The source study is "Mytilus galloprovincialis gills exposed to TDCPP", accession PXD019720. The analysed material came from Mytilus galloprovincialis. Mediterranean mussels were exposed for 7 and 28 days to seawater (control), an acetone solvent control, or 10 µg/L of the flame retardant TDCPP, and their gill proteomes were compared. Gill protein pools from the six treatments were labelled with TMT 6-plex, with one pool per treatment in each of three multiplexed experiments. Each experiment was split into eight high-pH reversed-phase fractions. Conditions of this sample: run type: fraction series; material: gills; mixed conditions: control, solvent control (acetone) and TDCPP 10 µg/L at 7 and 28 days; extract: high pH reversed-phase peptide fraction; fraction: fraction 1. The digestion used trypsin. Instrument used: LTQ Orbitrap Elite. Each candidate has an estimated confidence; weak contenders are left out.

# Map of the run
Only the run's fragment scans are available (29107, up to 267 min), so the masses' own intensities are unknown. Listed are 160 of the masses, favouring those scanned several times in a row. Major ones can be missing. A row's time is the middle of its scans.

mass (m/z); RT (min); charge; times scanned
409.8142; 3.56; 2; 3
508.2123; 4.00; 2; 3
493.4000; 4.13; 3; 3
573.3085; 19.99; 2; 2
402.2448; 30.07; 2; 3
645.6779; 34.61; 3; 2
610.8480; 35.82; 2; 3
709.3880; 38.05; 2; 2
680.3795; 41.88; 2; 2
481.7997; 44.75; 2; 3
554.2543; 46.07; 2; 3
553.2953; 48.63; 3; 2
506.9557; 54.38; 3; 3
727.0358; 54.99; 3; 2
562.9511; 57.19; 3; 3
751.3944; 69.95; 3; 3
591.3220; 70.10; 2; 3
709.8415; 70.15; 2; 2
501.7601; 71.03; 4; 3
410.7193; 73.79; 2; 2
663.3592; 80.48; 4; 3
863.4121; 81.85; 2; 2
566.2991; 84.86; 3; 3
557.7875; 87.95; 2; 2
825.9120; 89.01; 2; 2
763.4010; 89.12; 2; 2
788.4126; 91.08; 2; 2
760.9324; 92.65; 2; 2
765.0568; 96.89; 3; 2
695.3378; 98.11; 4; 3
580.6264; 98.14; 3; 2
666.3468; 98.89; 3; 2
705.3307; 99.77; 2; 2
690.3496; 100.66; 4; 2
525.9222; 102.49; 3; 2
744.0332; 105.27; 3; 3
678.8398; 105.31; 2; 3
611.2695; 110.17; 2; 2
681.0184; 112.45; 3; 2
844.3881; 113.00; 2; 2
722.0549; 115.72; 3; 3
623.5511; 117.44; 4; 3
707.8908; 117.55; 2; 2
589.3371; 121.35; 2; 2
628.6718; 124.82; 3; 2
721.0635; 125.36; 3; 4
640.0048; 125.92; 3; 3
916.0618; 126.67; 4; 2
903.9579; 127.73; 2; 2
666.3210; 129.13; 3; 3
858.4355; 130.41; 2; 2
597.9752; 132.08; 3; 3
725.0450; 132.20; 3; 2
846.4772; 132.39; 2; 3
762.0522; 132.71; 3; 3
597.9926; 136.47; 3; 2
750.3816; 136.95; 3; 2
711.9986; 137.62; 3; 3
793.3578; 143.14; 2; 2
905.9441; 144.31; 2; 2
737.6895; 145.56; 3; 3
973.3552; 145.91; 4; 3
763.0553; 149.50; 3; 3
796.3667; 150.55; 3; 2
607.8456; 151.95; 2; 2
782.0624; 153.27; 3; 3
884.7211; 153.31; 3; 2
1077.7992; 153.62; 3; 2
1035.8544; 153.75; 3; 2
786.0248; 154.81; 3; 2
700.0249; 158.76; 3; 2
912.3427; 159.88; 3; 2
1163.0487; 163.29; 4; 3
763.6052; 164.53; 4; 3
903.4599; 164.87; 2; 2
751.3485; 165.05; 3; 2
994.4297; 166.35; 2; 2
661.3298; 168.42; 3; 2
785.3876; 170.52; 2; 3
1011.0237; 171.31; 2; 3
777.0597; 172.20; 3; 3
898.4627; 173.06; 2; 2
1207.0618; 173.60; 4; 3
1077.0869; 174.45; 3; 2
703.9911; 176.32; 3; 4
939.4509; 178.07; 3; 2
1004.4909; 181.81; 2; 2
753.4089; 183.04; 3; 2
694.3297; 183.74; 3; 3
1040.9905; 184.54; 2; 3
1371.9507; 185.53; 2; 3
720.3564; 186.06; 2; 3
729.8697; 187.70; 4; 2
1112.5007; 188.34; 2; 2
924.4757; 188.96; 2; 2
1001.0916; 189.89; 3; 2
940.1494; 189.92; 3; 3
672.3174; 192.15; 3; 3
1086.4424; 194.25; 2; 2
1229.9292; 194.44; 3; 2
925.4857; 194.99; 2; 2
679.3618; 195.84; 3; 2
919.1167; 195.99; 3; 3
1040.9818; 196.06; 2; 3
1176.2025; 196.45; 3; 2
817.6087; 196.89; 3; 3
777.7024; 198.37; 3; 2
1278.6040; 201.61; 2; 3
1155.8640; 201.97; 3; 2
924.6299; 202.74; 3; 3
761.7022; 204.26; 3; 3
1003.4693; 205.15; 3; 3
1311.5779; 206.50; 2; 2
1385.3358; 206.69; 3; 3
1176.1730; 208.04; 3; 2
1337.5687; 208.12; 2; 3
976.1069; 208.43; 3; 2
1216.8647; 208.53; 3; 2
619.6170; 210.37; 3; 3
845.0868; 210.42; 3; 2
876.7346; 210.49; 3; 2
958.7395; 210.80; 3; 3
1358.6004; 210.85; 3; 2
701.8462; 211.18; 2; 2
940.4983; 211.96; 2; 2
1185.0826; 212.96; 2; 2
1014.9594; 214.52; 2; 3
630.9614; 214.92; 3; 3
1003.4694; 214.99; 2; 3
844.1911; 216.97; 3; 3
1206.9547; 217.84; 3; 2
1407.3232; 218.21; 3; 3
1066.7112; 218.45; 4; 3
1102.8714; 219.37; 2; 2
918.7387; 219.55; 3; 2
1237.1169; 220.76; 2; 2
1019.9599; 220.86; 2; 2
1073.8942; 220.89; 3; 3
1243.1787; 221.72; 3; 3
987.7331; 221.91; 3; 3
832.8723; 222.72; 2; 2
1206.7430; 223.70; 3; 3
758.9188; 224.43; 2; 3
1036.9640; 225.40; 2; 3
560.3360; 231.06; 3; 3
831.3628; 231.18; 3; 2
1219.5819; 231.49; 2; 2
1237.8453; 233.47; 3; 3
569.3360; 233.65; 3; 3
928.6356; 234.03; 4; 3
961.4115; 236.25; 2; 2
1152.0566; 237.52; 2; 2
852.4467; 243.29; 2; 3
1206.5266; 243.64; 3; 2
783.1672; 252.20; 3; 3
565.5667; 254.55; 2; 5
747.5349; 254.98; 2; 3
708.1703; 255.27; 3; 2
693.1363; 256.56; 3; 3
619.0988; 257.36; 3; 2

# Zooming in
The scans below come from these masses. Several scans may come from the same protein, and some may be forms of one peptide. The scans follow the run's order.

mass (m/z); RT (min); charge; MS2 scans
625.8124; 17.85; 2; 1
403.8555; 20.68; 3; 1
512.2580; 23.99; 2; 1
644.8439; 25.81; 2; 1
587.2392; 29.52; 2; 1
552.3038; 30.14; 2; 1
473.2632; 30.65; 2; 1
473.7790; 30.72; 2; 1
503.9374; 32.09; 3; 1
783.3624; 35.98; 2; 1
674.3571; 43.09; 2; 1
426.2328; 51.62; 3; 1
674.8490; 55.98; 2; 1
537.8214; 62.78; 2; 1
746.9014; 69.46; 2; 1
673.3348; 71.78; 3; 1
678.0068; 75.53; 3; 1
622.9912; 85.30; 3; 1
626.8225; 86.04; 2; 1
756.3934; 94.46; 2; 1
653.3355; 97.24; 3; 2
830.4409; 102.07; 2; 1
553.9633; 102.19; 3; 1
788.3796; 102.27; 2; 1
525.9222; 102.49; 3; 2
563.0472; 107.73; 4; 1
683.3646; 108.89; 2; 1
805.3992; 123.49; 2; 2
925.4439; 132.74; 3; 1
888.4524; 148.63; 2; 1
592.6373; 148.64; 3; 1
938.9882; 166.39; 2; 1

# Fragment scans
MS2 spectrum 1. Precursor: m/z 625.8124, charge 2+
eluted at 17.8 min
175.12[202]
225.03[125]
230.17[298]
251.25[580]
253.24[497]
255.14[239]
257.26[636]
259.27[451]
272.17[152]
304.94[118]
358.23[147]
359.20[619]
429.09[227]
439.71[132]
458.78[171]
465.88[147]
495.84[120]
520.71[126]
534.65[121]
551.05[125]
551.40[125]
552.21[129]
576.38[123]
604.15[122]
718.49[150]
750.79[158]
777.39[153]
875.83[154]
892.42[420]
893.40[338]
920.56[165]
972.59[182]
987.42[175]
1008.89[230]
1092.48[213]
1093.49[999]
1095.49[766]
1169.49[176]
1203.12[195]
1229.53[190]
Marked peaks:
175.12 y1 +R
272.17 y2 +P
359.20 y3 +S
893.40 y9
358.23 b1 +[TMT6plex]-Q
777.39 b6
892.42 b7 +D
255.14 y2-NH3
230.17 tag ion
Candidates:
1. [TMT6plex]-QTSSGSDSPR (prob. 98%)

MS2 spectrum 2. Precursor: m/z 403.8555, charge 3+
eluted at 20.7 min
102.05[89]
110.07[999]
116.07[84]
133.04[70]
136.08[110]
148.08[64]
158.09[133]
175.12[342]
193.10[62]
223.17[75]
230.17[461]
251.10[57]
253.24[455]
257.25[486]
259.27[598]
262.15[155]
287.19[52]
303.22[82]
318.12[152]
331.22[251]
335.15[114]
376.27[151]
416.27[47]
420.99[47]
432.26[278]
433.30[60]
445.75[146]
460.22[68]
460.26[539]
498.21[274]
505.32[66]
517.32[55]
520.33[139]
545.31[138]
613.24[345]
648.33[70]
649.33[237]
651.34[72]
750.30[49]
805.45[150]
Marked peaks:
175.12 y1 +R
335.15 y2 +C[Carbamidomethyl]
498.21 y3 +Y
613.24 y4 +D
750.30 y5 +H
331.22 b1 +[TMT6plex]-T
460.26 b2 +E
158.09 y1-NH3
318.12 y2-NH3
303.22 a1
432.26 a2
102.05 E immonium
110.07 H immonium
133.04 C(cam) immonium
136.08 Y immonium
230.17 tag ion
Candidates:
1. [TMT6plex]-TEHDYC[Carbamidomethyl]R (prob. 99%)

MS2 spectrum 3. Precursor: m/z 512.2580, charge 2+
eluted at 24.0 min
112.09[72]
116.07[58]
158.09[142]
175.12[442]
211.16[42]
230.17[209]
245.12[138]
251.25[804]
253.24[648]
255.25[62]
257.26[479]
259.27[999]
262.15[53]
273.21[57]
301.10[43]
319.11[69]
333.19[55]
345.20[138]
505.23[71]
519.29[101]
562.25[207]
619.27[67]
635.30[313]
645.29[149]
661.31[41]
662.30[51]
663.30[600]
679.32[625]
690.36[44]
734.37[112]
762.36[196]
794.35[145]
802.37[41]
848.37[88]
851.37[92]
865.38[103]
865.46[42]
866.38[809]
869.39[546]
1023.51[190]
Marked peaks:
175.12 y1 +R
262.15 y2 +S
519.29 y5 +GTV
679.32 y6 +C[Carbamidomethyl]
345.20 b1 +[TMT6plex]-D
505.23 b2 +C[Carbamidomethyl]
562.25 b3 +G
663.30 b4 +T
762.36 b5 +V
158.09 y1-NH3
245.12 y2-NH3
661.31 y6-H2O
662.30 y6-NH3
645.29 b4-H2O
635.30 a4
734.37 a5
1023.51 precursor
301.10 int C[Carbamidomethyl]GT-H2O
319.11 int C[Carbamidomethyl]GT
112.09 R-NH3 immonium
230.17 tag ion
Candidates:
1. [TMT6plex]-DC[Carbamidomethyl]GTVSR (prob. 99%)

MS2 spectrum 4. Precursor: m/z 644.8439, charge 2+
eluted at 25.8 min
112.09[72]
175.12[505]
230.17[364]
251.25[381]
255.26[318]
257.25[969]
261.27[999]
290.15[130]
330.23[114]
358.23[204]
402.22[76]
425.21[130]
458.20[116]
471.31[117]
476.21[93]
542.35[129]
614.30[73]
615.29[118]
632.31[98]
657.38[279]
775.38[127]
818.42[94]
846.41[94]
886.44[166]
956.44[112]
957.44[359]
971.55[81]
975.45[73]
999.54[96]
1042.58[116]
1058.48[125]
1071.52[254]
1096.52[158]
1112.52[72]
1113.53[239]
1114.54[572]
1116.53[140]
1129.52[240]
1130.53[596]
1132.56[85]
Marked peaks:
175.12 y1 +R
290.15 y2 +D
476.21 y4 +GE
632.31 y5 +R
358.23 b1 +[TMT6plex]-Q
471.31 b2 +L
542.35 b3 +A
657.38 b4 +D
999.54 b7 +RGE
458.20 y4-H2O
614.30 y5-H2O
615.29 y5-NH3
330.23 a1
971.55 a7
112.09 R-NH3 immonium
230.17 tag ion
Candidates:
1. [TMT6plex]-QLADRGEDR (prob. 99%)

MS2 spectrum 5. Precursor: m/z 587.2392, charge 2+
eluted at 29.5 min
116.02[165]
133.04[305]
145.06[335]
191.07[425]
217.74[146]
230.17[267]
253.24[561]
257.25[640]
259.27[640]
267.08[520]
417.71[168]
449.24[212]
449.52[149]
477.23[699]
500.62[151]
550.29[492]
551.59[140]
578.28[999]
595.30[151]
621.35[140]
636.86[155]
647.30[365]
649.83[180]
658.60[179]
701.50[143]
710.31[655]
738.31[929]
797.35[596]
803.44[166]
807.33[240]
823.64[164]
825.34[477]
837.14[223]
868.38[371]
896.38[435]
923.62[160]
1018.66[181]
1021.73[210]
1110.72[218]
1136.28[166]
Marked peaks:
191.07 y2 +GD
477.23 b2 +[TMT6plex]-SC[Carbamidomethyl]
578.28 b3 +T
738.31 b4 +C[Carbamidomethyl]
825.34 b5 +S
896.38 b6 +A
807.33 b5-H2O
449.24 a2
550.29 a3
710.31 a4
797.35 a5
868.38 a6
133.04 C(cam) immonium
230.17 tag ion
Candidates:
1. [TMT6plex]-SC[Carbamidomethyl]TC[Carbamidomethyl]SASGD (prob. 99%)

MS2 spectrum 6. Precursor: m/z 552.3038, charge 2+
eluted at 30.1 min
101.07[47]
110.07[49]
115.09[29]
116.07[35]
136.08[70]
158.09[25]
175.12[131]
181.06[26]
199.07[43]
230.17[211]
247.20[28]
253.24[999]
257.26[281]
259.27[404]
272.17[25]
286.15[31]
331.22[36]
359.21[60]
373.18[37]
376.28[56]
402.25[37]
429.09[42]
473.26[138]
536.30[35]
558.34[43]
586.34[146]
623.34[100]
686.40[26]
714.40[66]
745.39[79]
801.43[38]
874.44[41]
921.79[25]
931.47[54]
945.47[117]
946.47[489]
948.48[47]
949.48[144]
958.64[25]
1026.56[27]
Marked peaks:
175.12 y1 +R
745.39 y6
359.21 b1 +[TMT6plex]-E
473.26 b2 +N
586.34 b3 +L
714.40 b4 +Q
801.43 b5 +S
158.09 y1-NH3
286.15 y2-NH3
373.18 y3-NH3
331.22 a1
558.34 a3
686.40 a4
101.07 Q immonium
230.17 tag ion
Candidates:
1. [TMT6plex]-ENLQSQR (prob. 98%)

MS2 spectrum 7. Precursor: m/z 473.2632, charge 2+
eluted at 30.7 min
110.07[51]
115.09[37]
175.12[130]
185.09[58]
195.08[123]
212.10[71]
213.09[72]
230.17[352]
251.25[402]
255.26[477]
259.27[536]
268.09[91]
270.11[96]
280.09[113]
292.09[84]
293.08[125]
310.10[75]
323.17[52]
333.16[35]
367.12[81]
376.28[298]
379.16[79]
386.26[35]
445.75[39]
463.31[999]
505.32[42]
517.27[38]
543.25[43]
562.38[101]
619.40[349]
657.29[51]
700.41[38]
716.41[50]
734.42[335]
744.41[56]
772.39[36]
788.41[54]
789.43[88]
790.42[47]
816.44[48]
Marked peaks:
376.28 y1 +K[TMT6plex]
463.31 y2 +S
562.38 y3 +V
619.40 y4 +G
734.42 y5 +D
212.10 b2 +NP
716.41 y5-H2O
195.08 b2-NH3
310.10 b3-NH3
367.12 b4-NH3
185.09 int PD-CO
213.09 int PD
270.11 int PDG
230.17 tag ion
Candidates:
1. NPDGVSK[TMT6plex] (prob. 99%)

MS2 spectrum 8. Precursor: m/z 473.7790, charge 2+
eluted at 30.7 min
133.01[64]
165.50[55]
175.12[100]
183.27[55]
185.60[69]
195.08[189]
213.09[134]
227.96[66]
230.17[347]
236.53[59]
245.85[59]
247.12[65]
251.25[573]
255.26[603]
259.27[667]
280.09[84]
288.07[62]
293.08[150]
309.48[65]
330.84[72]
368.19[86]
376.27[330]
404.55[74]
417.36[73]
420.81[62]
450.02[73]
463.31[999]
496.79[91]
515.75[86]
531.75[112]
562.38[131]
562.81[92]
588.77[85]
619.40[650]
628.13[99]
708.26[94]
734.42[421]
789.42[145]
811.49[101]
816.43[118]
Marked peaks: none
Candidates: unidentified

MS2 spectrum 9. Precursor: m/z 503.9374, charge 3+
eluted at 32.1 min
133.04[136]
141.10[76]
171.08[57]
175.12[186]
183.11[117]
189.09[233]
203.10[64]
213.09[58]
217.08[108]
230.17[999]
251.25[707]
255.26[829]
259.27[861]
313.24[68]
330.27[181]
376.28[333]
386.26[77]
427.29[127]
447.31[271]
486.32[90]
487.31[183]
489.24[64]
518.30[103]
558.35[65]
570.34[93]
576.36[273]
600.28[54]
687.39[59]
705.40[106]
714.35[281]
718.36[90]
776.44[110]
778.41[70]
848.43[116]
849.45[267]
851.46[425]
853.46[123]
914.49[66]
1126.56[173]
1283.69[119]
Marked peaks:
376.28 y1 +K[TMT6plex]
447.31 y2 +A
576.36 y3 +E
705.40 y4 +E
776.44 y5 +A
217.08 b2 +SE
558.35 y3-H2O
687.39 y4-H2O
189.09 a2
133.04 C(cam) immonium
230.17 tag ion
Candidates:
1. SEC[Carbamidomethyl]K[TMT6plex]AEEAK[TMT6plex] (prob. 99%)

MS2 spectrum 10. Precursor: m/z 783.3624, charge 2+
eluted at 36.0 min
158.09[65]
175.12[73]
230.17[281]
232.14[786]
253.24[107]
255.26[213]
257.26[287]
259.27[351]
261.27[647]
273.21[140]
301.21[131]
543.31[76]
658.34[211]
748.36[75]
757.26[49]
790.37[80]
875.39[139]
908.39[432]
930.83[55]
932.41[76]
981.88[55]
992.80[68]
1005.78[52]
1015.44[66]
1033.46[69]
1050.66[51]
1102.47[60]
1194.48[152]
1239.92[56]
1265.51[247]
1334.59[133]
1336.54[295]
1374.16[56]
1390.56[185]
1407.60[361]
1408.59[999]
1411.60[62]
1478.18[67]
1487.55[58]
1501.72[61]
Marked peaks:
175.12 y1 +R
232.14 y2 +G
748.36 y8
908.39 y9 +C[Carbamidomethyl]
1194.48 y12 +GND
1265.51 y13 +A
301.21 b1 +[TMT6plex]-A
543.31 b4 +AGN
658.34 b5 +D
875.39 b7 +C[Carbamidomethyl]G
932.41 b8 +G
1033.46 b9 +T
1334.59 b12 +SVD
158.09 y1-NH3
1015.44 b9-H2O
1102.47 b10-H2O
273.21 a1
230.17 tag ion
Candidates:
1. [TMT6plex]-AAGNDC[Carbamidomethyl]GGTSVDGR (prob. 99%)

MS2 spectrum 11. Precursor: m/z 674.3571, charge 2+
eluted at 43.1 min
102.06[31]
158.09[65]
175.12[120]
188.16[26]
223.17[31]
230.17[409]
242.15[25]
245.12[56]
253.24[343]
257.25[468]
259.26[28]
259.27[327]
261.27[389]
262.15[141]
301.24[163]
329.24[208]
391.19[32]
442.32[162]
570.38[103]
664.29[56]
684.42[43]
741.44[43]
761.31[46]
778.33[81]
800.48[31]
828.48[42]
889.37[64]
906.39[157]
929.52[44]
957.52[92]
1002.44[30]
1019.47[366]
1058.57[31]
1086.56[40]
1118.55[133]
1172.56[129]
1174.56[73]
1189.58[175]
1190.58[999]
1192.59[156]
Marked peaks:
175.12 y1 +R
262.15 y2 +S
391.19 y3 +E
664.29 y6 +GSE
778.33 y7 +N
906.39 y8 +Q
1019.47 y9 +I
329.24 b1 +[TMT6plex]-V
442.32 b2 +I
570.38 b3 +Q
684.42 b4 +N
741.44 b5 +G
828.48 b6 +S
957.52 b7 +E
1086.56 b8 +E
158.09 y1-NH3
245.12 y2-NH3
761.31 y7-NH3
889.37 y8-NH3
1002.44 y9-NH3
301.24 a1
800.48 a6
929.52 a7
1058.57 a8
102.06 E immonium
230.17 tag ion
Candidates:
1. [TMT6plex]-VIQNGSEESR (prob. 99%)

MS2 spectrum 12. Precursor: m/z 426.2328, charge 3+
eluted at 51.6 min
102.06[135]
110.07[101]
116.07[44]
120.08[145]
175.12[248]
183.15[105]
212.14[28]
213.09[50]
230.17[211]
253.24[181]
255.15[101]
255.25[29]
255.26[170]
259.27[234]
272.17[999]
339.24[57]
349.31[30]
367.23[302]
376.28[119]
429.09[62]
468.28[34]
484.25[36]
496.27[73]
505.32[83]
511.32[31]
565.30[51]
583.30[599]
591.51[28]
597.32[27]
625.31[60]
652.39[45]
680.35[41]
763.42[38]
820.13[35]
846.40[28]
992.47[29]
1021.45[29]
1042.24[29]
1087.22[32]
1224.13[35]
Marked peaks:
175.12 y1 +R
272.17 y2 +P
484.25 y4 +PD
367.23 b1 +[TMT6plex]-H
468.28 b2 +T
583.30 b3 +D
680.35 b4 +P
255.15 y2-NH3
565.30 b3-H2O
339.24 a1
213.09 int DP
110.07 H immonium
230.17 tag ion
Candidates:
1. [TMT6plex]-HTDPIPDPR (prob. 99%)

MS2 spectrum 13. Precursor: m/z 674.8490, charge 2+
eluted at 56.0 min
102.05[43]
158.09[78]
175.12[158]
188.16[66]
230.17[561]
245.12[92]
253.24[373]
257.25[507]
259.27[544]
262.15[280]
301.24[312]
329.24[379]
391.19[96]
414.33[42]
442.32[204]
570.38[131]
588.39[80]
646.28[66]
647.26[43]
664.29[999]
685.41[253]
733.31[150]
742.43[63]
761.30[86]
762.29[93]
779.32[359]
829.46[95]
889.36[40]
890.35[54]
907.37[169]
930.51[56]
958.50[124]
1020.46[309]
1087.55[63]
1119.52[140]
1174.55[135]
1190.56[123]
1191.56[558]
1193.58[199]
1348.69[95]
Against scan 11, the neutral mass is about 0.98 Da heavier. Recurring here: that scan's b1, b2, b3, y1, y2, y3 and y6. Shifted by that mass: scan 11's b4 to 685.41, b5 to 742.43, b6 to 829.46, b7 to 958.50, b8 to 1087.55.
Marked peaks:
175.12 y1 +R
262.15 y2 +S
391.19 y3 +E
664.29 y6 +GSE
779.32 y7 +N[Deamidated]
907.37 y8 +Q
1020.46 y9 +I
329.24 b1 +[TMT6plex]-V
442.32 b2 +I
570.38 b3 +Q
685.41 b4 +N[Deamidated]
742.43 b5 +G
829.46 b6 +S
958.50 b7 +E
1087.55 b8 +E
158.09 y1-NH3
245.12 y2-NH3
646.28 y6-H2O
647.26 y6-NH3
761.30 y7-H2O
762.29 y7-NH3
889.36 y8-H2O
890.35 y8-NH3
301.24 a1
414.33 a2
930.51 a7
1348.69 precursor
102.05 E immonium
230.17 tag ion
Candidates:
1. [TMT6plex]-VIQN[Deamidated]GSEESR (prob. 99%)

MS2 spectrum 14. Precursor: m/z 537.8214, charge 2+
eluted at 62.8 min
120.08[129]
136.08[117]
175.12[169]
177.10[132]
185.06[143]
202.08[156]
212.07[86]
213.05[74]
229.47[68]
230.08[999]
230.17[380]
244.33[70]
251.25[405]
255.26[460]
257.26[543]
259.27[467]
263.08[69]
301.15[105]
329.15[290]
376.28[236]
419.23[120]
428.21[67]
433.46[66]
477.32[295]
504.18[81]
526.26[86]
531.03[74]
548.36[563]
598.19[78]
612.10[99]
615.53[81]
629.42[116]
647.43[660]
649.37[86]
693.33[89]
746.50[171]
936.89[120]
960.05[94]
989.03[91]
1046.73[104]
Marked peaks:
376.28 y1 +K[TMT6plex]
477.32 y2 +T
548.36 y3 +A
647.43 y4 +V
746.50 y5 +V
230.08 b2 +DN
329.15 b3 +V
428.21 b4 +V
629.42 y4-H2O
212.07 b2-H2O
213.05 b2-NH3
202.08 a2
301.15 a3
230.17 tag ion
Candidates:
1. DNVVVATK[TMT6plex] (prob. 99%)

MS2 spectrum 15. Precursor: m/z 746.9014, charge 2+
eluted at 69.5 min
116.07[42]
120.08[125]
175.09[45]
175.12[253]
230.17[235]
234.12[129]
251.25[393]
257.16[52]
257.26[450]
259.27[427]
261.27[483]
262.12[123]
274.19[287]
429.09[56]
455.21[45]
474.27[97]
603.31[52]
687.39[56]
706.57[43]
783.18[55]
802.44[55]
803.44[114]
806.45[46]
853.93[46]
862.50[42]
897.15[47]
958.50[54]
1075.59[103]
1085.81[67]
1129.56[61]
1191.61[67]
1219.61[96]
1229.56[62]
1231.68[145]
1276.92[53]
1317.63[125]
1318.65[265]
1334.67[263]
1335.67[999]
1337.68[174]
Marked peaks:
175.12 y1 +R
274.19 y2 +V
474.27 y4 +AE
603.31 y5 +E
1075.59 y7 +DK[TMT6plex]
1231.68 y9 +GV
262.12 b2 +NF
1219.61 b9
257.16 y2-NH3
234.12 a2
687.39 int K[TMT6plex]EAE
120.08 F immonium
230.17 tag ion
Candidates:
1. NFGVDK[TMT6plex]EAEVR (prob. 99%)

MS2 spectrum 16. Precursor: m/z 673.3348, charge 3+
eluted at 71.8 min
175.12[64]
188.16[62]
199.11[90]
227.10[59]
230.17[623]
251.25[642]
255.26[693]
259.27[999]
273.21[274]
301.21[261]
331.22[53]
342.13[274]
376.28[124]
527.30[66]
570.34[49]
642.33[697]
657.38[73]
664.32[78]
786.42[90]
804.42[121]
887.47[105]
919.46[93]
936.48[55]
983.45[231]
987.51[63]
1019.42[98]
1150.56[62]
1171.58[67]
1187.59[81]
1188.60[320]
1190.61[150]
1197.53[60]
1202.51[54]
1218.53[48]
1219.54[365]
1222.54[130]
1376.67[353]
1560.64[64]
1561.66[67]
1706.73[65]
Marked peaks:
376.28 y1 +K[TMT6plex]
936.48 y5
1150.56 y7 +DV
1376.67 y9 +PE
301.21 b1 +[TMT6plex]-A
527.30 b3 +PE
642.33 b4 +D
983.45 b7 +PED
804.42 y4-NH3
919.46 y5-NH3
273.21 a1
342.13 int PED
230.17 tag ion
Candidates:
1. [TMT6plex]-APEDPEDVDEC[Carbamidomethyl]RK[TMT6plex] (prob. 99%)

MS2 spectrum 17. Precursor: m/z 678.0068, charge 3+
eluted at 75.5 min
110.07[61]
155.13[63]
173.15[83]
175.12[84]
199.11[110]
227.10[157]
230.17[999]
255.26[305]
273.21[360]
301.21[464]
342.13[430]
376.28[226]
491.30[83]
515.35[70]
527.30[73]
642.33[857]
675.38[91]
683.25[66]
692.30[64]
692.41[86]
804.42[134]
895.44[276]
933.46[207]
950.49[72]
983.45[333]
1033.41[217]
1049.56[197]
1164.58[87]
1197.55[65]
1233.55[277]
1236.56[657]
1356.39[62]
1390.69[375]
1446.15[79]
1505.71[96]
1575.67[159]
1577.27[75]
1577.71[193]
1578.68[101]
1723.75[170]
Marked peaks:
376.28 y1 +K[TMT6plex]
692.41 y3 +C[Carbamidomethyl]R
950.49 y5 +DE[Methyl]
1049.56 y6 +V
1164.58 y7 +D
1390.69 y9 +PE
1505.71 y10 +D
301.21 b1 +[TMT6plex]-A
527.30 b3 +PE
642.33 b4 +D
983.45 b7 +PED
1197.55 b9 +VD
515.35 y2-NH3
675.38 y3-NH3
933.46 y5-NH3
273.21 a1
199.11 int PE-CO
227.10 int PE
342.13 int PED
683.25 int PEDPED
230.17 tag ion
Candidates:
1. [TMT6plex]-APEDPEDVDE[Methyl]C[Carbamidomethyl]RK[TMT6plex] (prob. 45%)
2. [TMT6plex]-APEDPEDVD[Methyl]EC[Carbamidomethyl]RK[TMT6plex] (prob. 45%)

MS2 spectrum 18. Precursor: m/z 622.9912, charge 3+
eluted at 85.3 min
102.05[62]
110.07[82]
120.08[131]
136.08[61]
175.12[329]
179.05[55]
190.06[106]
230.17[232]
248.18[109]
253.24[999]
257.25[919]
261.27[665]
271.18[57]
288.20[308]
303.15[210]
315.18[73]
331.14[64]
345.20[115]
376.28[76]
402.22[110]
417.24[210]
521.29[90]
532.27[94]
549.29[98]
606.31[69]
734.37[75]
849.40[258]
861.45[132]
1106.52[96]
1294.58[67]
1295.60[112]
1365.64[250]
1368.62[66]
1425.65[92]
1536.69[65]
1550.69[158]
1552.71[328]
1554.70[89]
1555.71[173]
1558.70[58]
Marked peaks:
175.12 y1 +R
288.20 y2 +I
417.24 y3 +E
532.27 y4 +D
345.20 b1 +[TMT6plex]-D
402.22 b2 +G
549.29 b3 +F
606.31 b4 +G
734.37 b5 +Q
849.40 b6 +D
271.18 y2-NH3
521.29 a3
102.05 E immonium
120.08 F immonium
230.17 tag ion
Candidates:
1. [TMT6plex]-DGFGQDK[TMT6plex]EDEIR (prob. 99%)

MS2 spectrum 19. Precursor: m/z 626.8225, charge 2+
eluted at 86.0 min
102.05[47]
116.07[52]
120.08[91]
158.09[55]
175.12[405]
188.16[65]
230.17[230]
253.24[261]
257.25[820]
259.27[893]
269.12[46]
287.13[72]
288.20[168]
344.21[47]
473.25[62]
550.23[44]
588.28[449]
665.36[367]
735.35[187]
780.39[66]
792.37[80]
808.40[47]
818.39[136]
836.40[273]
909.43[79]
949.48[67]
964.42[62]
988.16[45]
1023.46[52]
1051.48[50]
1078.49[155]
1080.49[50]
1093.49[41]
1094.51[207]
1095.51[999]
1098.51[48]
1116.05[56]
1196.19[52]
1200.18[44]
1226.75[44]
Marked peaks:
175.12 y1 +R
665.36 y5
780.39 y6 +D
909.43 y7 +E
344.21 b1 +[TMT6plex]-N
473.25 b2 +E
588.28 b3 +D
735.35 b4 +F
836.40 b5 +T
949.48 b6 +I
158.09 y1-NH3
287.13 y2-NH3
818.39 b5-H2O
808.40 a5
102.05 E immonium
120.08 F immonium
230.17 tag ion
Candidates:
1. [TMT6plex]-NEDFTIER (prob. 99%)

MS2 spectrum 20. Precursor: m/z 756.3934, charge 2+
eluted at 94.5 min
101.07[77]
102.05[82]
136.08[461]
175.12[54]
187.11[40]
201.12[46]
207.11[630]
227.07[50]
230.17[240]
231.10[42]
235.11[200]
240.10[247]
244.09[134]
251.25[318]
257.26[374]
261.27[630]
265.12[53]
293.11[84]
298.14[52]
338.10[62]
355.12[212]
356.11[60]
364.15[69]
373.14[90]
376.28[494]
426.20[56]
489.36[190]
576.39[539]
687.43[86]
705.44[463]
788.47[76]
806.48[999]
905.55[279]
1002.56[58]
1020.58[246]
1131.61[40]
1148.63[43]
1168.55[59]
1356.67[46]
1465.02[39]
Marked peaks:
376.28 y1 +K[TMT6plex]
489.36 y2 +L
576.39 y3 +S
705.44 y4 +E
806.48 y5 +T
905.55 y6 +V
1020.58 y7 +D
1148.63 y8 +Q
235.11 b2 +AY
364.15 b3 +E
687.43 y4-H2O
788.47 y5-H2O
1002.56 y7-H2O
1131.61 y8-NH3
207.11 a2
201.12 int VT
231.10 int TE
244.09 int QD
265.12 int YE-CO
293.11 int YE
355.12 int EQD-H2O
373.14 int EQD
101.07 Q immonium
102.05 E immonium
136.08 Y immonium
230.17 tag ion
Candidates:
1. AYEQDVTESLK[TMT6plex] (prob. 99%)

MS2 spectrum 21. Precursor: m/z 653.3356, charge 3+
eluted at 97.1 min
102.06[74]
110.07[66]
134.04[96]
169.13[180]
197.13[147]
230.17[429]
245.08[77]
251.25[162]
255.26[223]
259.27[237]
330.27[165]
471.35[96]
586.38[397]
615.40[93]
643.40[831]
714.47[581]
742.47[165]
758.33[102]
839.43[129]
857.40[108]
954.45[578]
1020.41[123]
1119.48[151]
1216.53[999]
Marked peaks:
134.04 y1 +D
1020.41 y8
1119.48 y9 +V
1216.53 y10 +P
471.35 b2 +K[TMT6plex]L
586.38 b3 +D
643.40 b4 +G
742.47 b5 +V
245.08 y2-H2O
330.27 a1
615.40 a4
714.47 a5
169.13 int VP-CO
197.13 int VP
102.06 E immonium
230.17 tag ion
Candidates:
1. K[TMT6plex]LDGVPVIREEDDED (prob. 85%)
2. [TMT6plex]-KLDGVPVIREEDDED (prob. 10%)

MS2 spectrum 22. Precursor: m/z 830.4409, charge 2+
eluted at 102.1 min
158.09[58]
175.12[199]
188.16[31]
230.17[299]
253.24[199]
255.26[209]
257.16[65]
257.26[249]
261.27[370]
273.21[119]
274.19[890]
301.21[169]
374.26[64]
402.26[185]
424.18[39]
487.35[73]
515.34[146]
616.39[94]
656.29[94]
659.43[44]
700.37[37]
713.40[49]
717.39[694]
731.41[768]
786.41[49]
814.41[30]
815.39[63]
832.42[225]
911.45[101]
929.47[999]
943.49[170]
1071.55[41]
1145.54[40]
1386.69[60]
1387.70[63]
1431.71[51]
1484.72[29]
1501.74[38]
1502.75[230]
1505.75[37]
Marked peaks:
175.12 y1 +R
274.19 y2 +V
717.39 y7
832.42 y8 +N[Deamidated]
929.47 y9 +P
1145.54 y11 +TD
301.21 b1 +[TMT6plex]-A
402.26 b2 +T
515.34 b3 +L
616.39 b4 +T
731.41 b5 +D
943.49 b7 +PN[Deamidated]
1071.55 b9 +GA
1386.69 b12 +TVD
158.09 y1-NH3
257.16 y2-NH3
700.37 y7-NH3
814.41 y8-H2O
815.39 y8-NH3
713.40 b5-H2O
273.21 a1
374.26 a2
487.35 a3
230.17 tag ion
1387.70 b12 M+1
Candidates:
1. [TMT6plex]-ATLTDPN[Deamidated]GATVDVR (prob. 99%)

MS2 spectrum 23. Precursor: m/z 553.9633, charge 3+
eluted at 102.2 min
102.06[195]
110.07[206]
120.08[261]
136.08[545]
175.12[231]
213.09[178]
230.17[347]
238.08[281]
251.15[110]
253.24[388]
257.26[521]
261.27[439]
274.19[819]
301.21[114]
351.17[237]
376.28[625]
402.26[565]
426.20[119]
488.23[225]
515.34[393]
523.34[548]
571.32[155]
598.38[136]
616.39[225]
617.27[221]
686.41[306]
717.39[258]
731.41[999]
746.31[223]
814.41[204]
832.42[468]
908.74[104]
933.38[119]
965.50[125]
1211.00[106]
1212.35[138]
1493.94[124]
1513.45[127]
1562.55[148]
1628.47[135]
Same neutral mass as scan 22, in a different charge state and at about the same time. The peaks in common include that scan's b2, b3, b4, b5, y1, y2, y7 and y8.
Marked peaks:
175.12 y1 +R
274.19 y2 +V
717.39 y7
832.42 y8 +N[Deamidated]
301.21 b1 +[TMT6plex]-A
402.26 b2 +T
515.34 b3 +L
616.39 b4 +T
731.41 b5 +D
571.32 y5-H2O
814.41 y8-H2O
598.38 b4-H2O
230.17 tag ion
Candidates:
1. [TMT6plex]-ATLTDPN[Deamidated]GATVDVR (prob. 90%)

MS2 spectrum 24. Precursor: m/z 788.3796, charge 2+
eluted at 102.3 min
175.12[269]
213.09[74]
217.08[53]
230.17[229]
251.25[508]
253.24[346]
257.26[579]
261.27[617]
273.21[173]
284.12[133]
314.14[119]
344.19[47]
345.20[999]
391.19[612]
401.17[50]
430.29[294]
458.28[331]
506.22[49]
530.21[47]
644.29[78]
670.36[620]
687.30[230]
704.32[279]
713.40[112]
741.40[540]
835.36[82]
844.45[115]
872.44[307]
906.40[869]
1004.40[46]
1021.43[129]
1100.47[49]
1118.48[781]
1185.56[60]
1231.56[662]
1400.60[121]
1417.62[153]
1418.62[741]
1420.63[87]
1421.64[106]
Marked peaks:
175.12 y1 +R
391.19 y3 +SE
506.22 y4 +D
704.32 y6 +PT
835.36 y7 +M
906.40 y8 +A
1021.43 y9 +D
1118.48 y10 +P
1231.56 y11 +L
345.20 b1 +[TMT6plex]-D
458.28 b2 +L
670.36 b4 +PD
741.40 b5 +A
872.44 b6 +M
1185.56 b9 +PTD
687.30 y6-NH3
1004.40 y9-NH3
1100.47 y10-H2O
430.29 a2
713.40 a5
844.45 a6
213.09 int PD
217.08 int TD
284.12 int PDA
314.14 int PTD
401.17 int PTDS
530.21 int PTDSE
230.17 tag ion
Candidates:
1. [TMT6plex]-DLPDAMPTDSER (prob. 99%)

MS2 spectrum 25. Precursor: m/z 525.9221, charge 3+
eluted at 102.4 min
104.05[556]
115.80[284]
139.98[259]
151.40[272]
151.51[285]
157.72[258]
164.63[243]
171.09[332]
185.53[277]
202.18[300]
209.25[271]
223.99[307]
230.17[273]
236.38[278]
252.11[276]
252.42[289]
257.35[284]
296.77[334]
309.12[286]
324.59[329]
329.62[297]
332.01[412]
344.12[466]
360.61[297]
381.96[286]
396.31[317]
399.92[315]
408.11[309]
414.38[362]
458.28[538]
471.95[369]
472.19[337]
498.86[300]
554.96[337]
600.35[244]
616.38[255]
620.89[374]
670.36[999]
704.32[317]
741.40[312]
Same neutral mass as scan 24, in a different charge state and at about the same time. The peaks in common include scan 24's b2, b4, b5 and y6.
Marked peaks:
704.32 y6
458.28 b2 +[TMT6plex]-DL
670.36 b4 +PD
741.40 b5 +A
104.05 M immonium
230.17 tag ion
Candidates:
1. [TMT6plex]-DLPDAMPTDSER (prob. 90%)

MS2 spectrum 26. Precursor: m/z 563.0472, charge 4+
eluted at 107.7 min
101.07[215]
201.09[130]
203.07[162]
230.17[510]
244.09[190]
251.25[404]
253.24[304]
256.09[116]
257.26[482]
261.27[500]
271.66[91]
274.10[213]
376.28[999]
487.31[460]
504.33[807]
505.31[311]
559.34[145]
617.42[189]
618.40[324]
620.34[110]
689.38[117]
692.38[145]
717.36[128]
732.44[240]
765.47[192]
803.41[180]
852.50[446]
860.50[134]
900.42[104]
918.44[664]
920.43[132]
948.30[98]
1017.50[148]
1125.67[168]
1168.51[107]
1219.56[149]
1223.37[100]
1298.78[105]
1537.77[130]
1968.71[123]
Marked peaks:
376.28 y1 +K[TMT6plex]
504.33 y2 +Q
617.42 y3 +I
732.44 y4 +D
860.50 y5 +Q
559.34 b3 +SNK[TMT6plex]
803.41 b5 +ED
918.44 b6 +D
1017.50 b7 +V
1219.56 b9 +SD
487.31 y2-NH3
271.66 b3-NH3++
900.42 b6-H2O
203.07 int SD
244.09 int QD
256.09 int SDA-H2O
274.10 int SDA
717.36 int K[TMT6plex]EDD
101.07 Q immonium
230.17 tag ion
Candidates:
1. SNK[TMT6plex]EDDVSDAVQDIQK[TMT6plex] (prob. 99%)

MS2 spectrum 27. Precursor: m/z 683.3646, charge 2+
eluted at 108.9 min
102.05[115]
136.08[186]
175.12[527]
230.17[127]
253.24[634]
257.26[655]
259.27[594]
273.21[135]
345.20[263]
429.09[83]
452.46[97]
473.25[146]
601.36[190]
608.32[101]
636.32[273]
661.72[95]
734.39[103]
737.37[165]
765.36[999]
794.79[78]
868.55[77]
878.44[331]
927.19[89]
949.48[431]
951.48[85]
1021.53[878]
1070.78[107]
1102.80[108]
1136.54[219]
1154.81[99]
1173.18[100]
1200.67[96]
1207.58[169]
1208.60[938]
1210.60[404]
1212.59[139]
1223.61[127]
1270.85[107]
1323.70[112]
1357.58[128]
Marked peaks:
175.12 y1 +R
601.36 y5
1021.53 y9
345.20 b1 +[TMT6plex]-D
473.25 b3 +AG
636.32 b4 +Y
765.36 b5 +E
878.44 b6 +I
949.48 b7 +A
608.32 a4
737.37 a5
102.05 E immonium
136.08 Y immonium
230.17 tag ion
Candidates:
1. [TMT6plex]-DAGYEIALER (prob. 99%)

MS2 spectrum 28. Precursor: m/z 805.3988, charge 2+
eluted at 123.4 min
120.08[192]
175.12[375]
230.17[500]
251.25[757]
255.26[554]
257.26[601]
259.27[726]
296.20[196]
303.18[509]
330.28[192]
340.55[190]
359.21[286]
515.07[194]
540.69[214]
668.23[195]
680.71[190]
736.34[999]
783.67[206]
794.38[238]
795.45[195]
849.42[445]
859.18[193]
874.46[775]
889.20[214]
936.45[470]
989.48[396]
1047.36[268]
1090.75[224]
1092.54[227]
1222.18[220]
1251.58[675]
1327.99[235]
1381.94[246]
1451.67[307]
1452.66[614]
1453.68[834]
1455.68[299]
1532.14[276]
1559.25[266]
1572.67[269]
Marked peaks:
175.12 y1 +R
303.18 y2 +Q
874.46 y7
989.48 y8 +D
1251.58 y10 +FD
359.21 b1 +[TMT6plex]-E
736.34 b4 +FDD
849.42 b5 +L
936.45 b6 +S
120.08 F immonium
230.17 tag ion
Candidates:
1. [TMT6plex]-EFDDLSIEEQR (prob. 99%)

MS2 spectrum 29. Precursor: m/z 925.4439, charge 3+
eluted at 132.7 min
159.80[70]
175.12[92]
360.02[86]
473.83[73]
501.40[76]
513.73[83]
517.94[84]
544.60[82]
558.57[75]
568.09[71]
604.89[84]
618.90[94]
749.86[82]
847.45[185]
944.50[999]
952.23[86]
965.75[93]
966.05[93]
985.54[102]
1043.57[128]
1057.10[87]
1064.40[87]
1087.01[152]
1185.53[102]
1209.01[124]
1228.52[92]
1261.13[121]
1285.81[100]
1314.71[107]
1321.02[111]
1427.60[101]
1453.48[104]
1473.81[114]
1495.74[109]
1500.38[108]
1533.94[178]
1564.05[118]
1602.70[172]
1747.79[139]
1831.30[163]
Marked peaks:
175.12 y1 +R
847.45 y7
944.50 y8 +P
1043.57 y9 +V
1602.70 b12
Candidates:
1. [TMT6plex]-RINDGLEDDDDDEVPTESLIER (prob. 60%)
2. something else (prob. 40%)

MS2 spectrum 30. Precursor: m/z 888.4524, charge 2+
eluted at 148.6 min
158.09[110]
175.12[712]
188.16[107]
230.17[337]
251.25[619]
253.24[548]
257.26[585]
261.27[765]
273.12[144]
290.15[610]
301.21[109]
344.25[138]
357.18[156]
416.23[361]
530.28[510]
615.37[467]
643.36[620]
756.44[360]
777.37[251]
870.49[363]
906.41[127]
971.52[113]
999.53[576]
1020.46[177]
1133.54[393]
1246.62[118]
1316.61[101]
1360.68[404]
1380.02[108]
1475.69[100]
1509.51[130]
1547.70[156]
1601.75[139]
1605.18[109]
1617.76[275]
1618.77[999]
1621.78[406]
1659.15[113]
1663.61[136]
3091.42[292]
Marked peaks:
175.12 y1 +R
290.15 y2 +D
777.37 y7
906.41 y8 +E
1020.46 y9 +N
1133.54 y10 +I
1246.62 y11 +I
1360.68 y12 +N
1475.69 y13 +D
301.21 b1 +[TMT6plex]-A
416.23 b2 +D
530.28 b3 +N
643.36 b4 +I
756.44 b5 +I
870.49 b6 +N
999.53 b7 +E
158.09 y1-NH3
273.12 y2-NH3
615.37 a4
357.18 int INE
230.17 tag ion
Candidates:
1. [TMT6plex]-ADNIINEIASTDDR (prob. 99%)

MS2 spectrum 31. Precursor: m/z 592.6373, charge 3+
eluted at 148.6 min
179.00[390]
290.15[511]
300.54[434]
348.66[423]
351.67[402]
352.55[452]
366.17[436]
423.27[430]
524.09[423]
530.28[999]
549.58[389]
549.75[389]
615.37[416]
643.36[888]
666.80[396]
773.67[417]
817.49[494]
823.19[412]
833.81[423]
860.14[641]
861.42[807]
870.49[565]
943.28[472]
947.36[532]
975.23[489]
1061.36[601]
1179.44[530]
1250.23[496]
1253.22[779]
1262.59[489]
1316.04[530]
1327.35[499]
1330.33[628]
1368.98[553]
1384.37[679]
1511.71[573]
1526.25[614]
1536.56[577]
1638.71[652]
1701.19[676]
The same neutral mass as scan 30, at another charge and at about the same time. Recurring here: scan 30's b3, b4, b6 and y2.
Marked peaks:
290.15 y2 +DR
530.28 b3 +[TMT6plex]-ADN
643.36 b4 +I
870.49 b6 +IN
Candidates:
1. [TMT6plex]-ADNIINEIASTDDR (prob. 90%)

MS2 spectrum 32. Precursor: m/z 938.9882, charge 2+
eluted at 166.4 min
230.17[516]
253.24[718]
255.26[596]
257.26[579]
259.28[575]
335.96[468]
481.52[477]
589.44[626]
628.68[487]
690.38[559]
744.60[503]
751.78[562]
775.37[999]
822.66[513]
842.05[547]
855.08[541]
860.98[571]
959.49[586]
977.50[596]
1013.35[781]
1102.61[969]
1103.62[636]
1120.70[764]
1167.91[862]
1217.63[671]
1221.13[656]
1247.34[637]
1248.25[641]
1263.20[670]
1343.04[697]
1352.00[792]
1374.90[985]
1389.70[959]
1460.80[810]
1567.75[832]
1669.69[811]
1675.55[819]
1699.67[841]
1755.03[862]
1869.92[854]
Marked peaks:
690.38 y6
1102.61 y10
1217.63 y11 +D
775.37 b5
959.49 b7 +LA
1389.70 b11
230.17 tag ion
Candidates:
1. [TMT6plex]-DSLDDLALDTTLAER (prob. 90%)

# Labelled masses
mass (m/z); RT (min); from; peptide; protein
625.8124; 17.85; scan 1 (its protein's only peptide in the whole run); [TMT6plex]-QTSSGSDSPR; Protein phosphatase 1 regulatory subunit 14B (A0A8B6E4L4) (rests on one peptide)
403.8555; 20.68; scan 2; [TMT6plex]-TEHDYC[Carbamidomethyl]R; Uncharacterized protein (A0A8B6CJ24) (or a close relative)
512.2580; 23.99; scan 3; [TMT6plex]-DC[Carbamidomethyl]GTVSR; Uncharacterized protein (A0A8B6CJ24)
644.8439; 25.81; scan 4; [TMT6plex]-QLADRGEDR; EF-hand domain-containing protein (A0A8B6GHU1)
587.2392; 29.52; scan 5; [TMT6plex]-SC[Carbamidomethyl]TC[Carbamidomethyl]SASGD; Uncharacterized protein (A0A8B6CJ24)
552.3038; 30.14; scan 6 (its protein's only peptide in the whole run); [TMT6plex]-ENLQSQR; Golgi SNAP receptor complex member 1 (A0A8B6EK43) (rests on one peptide)
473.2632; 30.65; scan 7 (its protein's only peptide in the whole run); NPDGVSK[TMT6plex]; RRM domain-containing protein (A0A8B6ELI7) (rests on one peptide)
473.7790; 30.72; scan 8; unknown; -
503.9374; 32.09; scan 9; SEC[Carbamidomethyl]K[TMT6plex]AEEAK[TMT6plex]; Dynein axonemal light chain 1 (A0A8B6GI86)
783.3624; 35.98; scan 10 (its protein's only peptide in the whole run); [TMT6plex]-AAGNDC[Carbamidomethyl]GGTSVDGR; Heat shock 70 kDa protein 12A (A0A8B6FMN8) (rests on one peptide)
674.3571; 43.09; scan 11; [TMT6plex]-VIQNGSEESR; Uncharacterized protein (A0A8B6ENC1)
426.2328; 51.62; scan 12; [TMT6plex]-HTDPIPDPR; Calcium-transporting ATPase (A0A8B6G4H0)
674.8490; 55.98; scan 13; [TMT6plex]-VIQN[Deamidated]GSEESR; Uncharacterized protein (A0A8B6ENC1)
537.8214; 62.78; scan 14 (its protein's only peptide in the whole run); DNVVVATK[TMT6plex]; NADP-dependent oxidoreductase domain-containing protein (A0A8B6GN13) (rests on one peptide)
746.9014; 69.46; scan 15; NFGVDK[TMT6plex]EAEVR; Uncharacterized protein (A0A8B6H9Y8)
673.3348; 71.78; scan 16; [TMT6plex]-APEDPEDVDEC[Carbamidomethyl]RK[TMT6plex]; Uncharacterized protein (A0A8B6CJ24)
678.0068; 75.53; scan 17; [TMT6plex]-APEDPEDVDE[Methyl]C[Carbamidomethyl]RK[TMT6plex] (site uncertain); Uncharacterized protein (A0A8B6CJ24)
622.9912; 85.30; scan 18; [TMT6plex]-DGFGQDK[TMT6plex]EDEIR; Uncharacterized protein (A0A8B6H9Y8)
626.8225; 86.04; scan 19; [TMT6plex]-NEDFTIER; EF-hand domain-containing protein (A0A8B6GHU1)
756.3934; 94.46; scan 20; AYEQDVTESLK[TMT6plex]; EF-hand domain-containing protein (A0A8B6GHU1)
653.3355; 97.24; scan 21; K[TMT6plex]LDGVPVIREEDDED (site uncertain); Dynein axonemal light chain 1 (A0A8B6GI86)
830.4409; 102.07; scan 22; [TMT6plex]-ATLTDPN[Deamidated]GATVDVR; Uncharacterized protein (A0A8B6ENC1)
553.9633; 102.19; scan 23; [TMT6plex]-ATLTDPN[Deamidated]GATVDVR; Uncharacterized protein (A0A8B6ENC1)
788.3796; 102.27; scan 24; [TMT6plex]-DLPDAMPTDSER; EF-hand domain-containing protein (A0A8B6GHU1)
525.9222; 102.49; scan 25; [TMT6plex]-DLPDAMPTDSER; EF-hand domain-containing protein (A0A8B6GHU1)
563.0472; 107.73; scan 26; SNK[TMT6plex]EDDVSDAVQDIQK[TMT6plex]; Uncharacterized protein (A0A8B6H9Y8)
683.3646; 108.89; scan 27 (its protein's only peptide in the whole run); [TMT6plex]-DAGYEIALER; Alpha-aminoadipic semialdehyde synthase (A0A8B6BGG4) (rests on one peptide)
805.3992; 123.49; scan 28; [TMT6plex]-EFDDLSIEEQR; Calcium-transporting ATPase (A0A8B6G4H0)
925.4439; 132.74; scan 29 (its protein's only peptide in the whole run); [TMT6plex]-RINDGLEDDDDDEVPTESLIER (uncertain); Nuclear cap-binding protein subunit 1 (A0A8B6H214), if the peptide is right (rests on one peptide)
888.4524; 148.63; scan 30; [TMT6plex]-ADNIINEIASTDDR; Uncharacterized protein (A0A8B6GZT6)
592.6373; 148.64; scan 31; [TMT6plex]-ADNIINEIASTDDR; Uncharacterized protein (A0A8B6GZT6)
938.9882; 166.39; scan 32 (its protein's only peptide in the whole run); [TMT6plex]-DSLDDLALDTTLAER; Uncharacterized protein (A0A8B6GH77) (rests on one peptide)

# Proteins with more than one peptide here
- Scans 2, 3, 5, 16 and 17: 4 peptides of Uncharacterized protein (MGAL_10B067132, A0A8B6CJ24). These scans cover residues 119-127, 472-478, 528-540 and 578-584 of its 736 residues. 1 of the peptides could also come from a close relative.
- Scans 4, 19, 20, 24 and 25: 4 peptides of EF-hand domain-containing protein (MGAL_10B074860, A0A8B6GHU1). These scans cover residues 16-26, 92-100, 186-197 and 386-393 of its 558 residues.
- Scans 9 and 21: 2 peptides of Dynein axonemal light chain 1 (MGAL_10B006083, A0A8B6GI86). These scans cover residues 19-27 and 176-190 of its 190 residues.
- Scans 11, 13, 22 and 23: 2 peptides of Uncharacterized protein (MGAL_10B009204, A0A8B6ENC1). These scans cover residues 417-440 of its 691 residues.
- Scans 12 and 28: 2 peptides of Calcium-transporting ATPase (MGAL_10B034809, A0A8B6G4H0). These scans cover residues 190-198 and 657-667 of its 998 residues.
- Scans 15, 18 and 26: 3 peptides of Uncharacterized protein (MGAL_10B004155, A0A8B6H9Y8). These scans cover residues 42-53 and 115-141 of its 230 residues.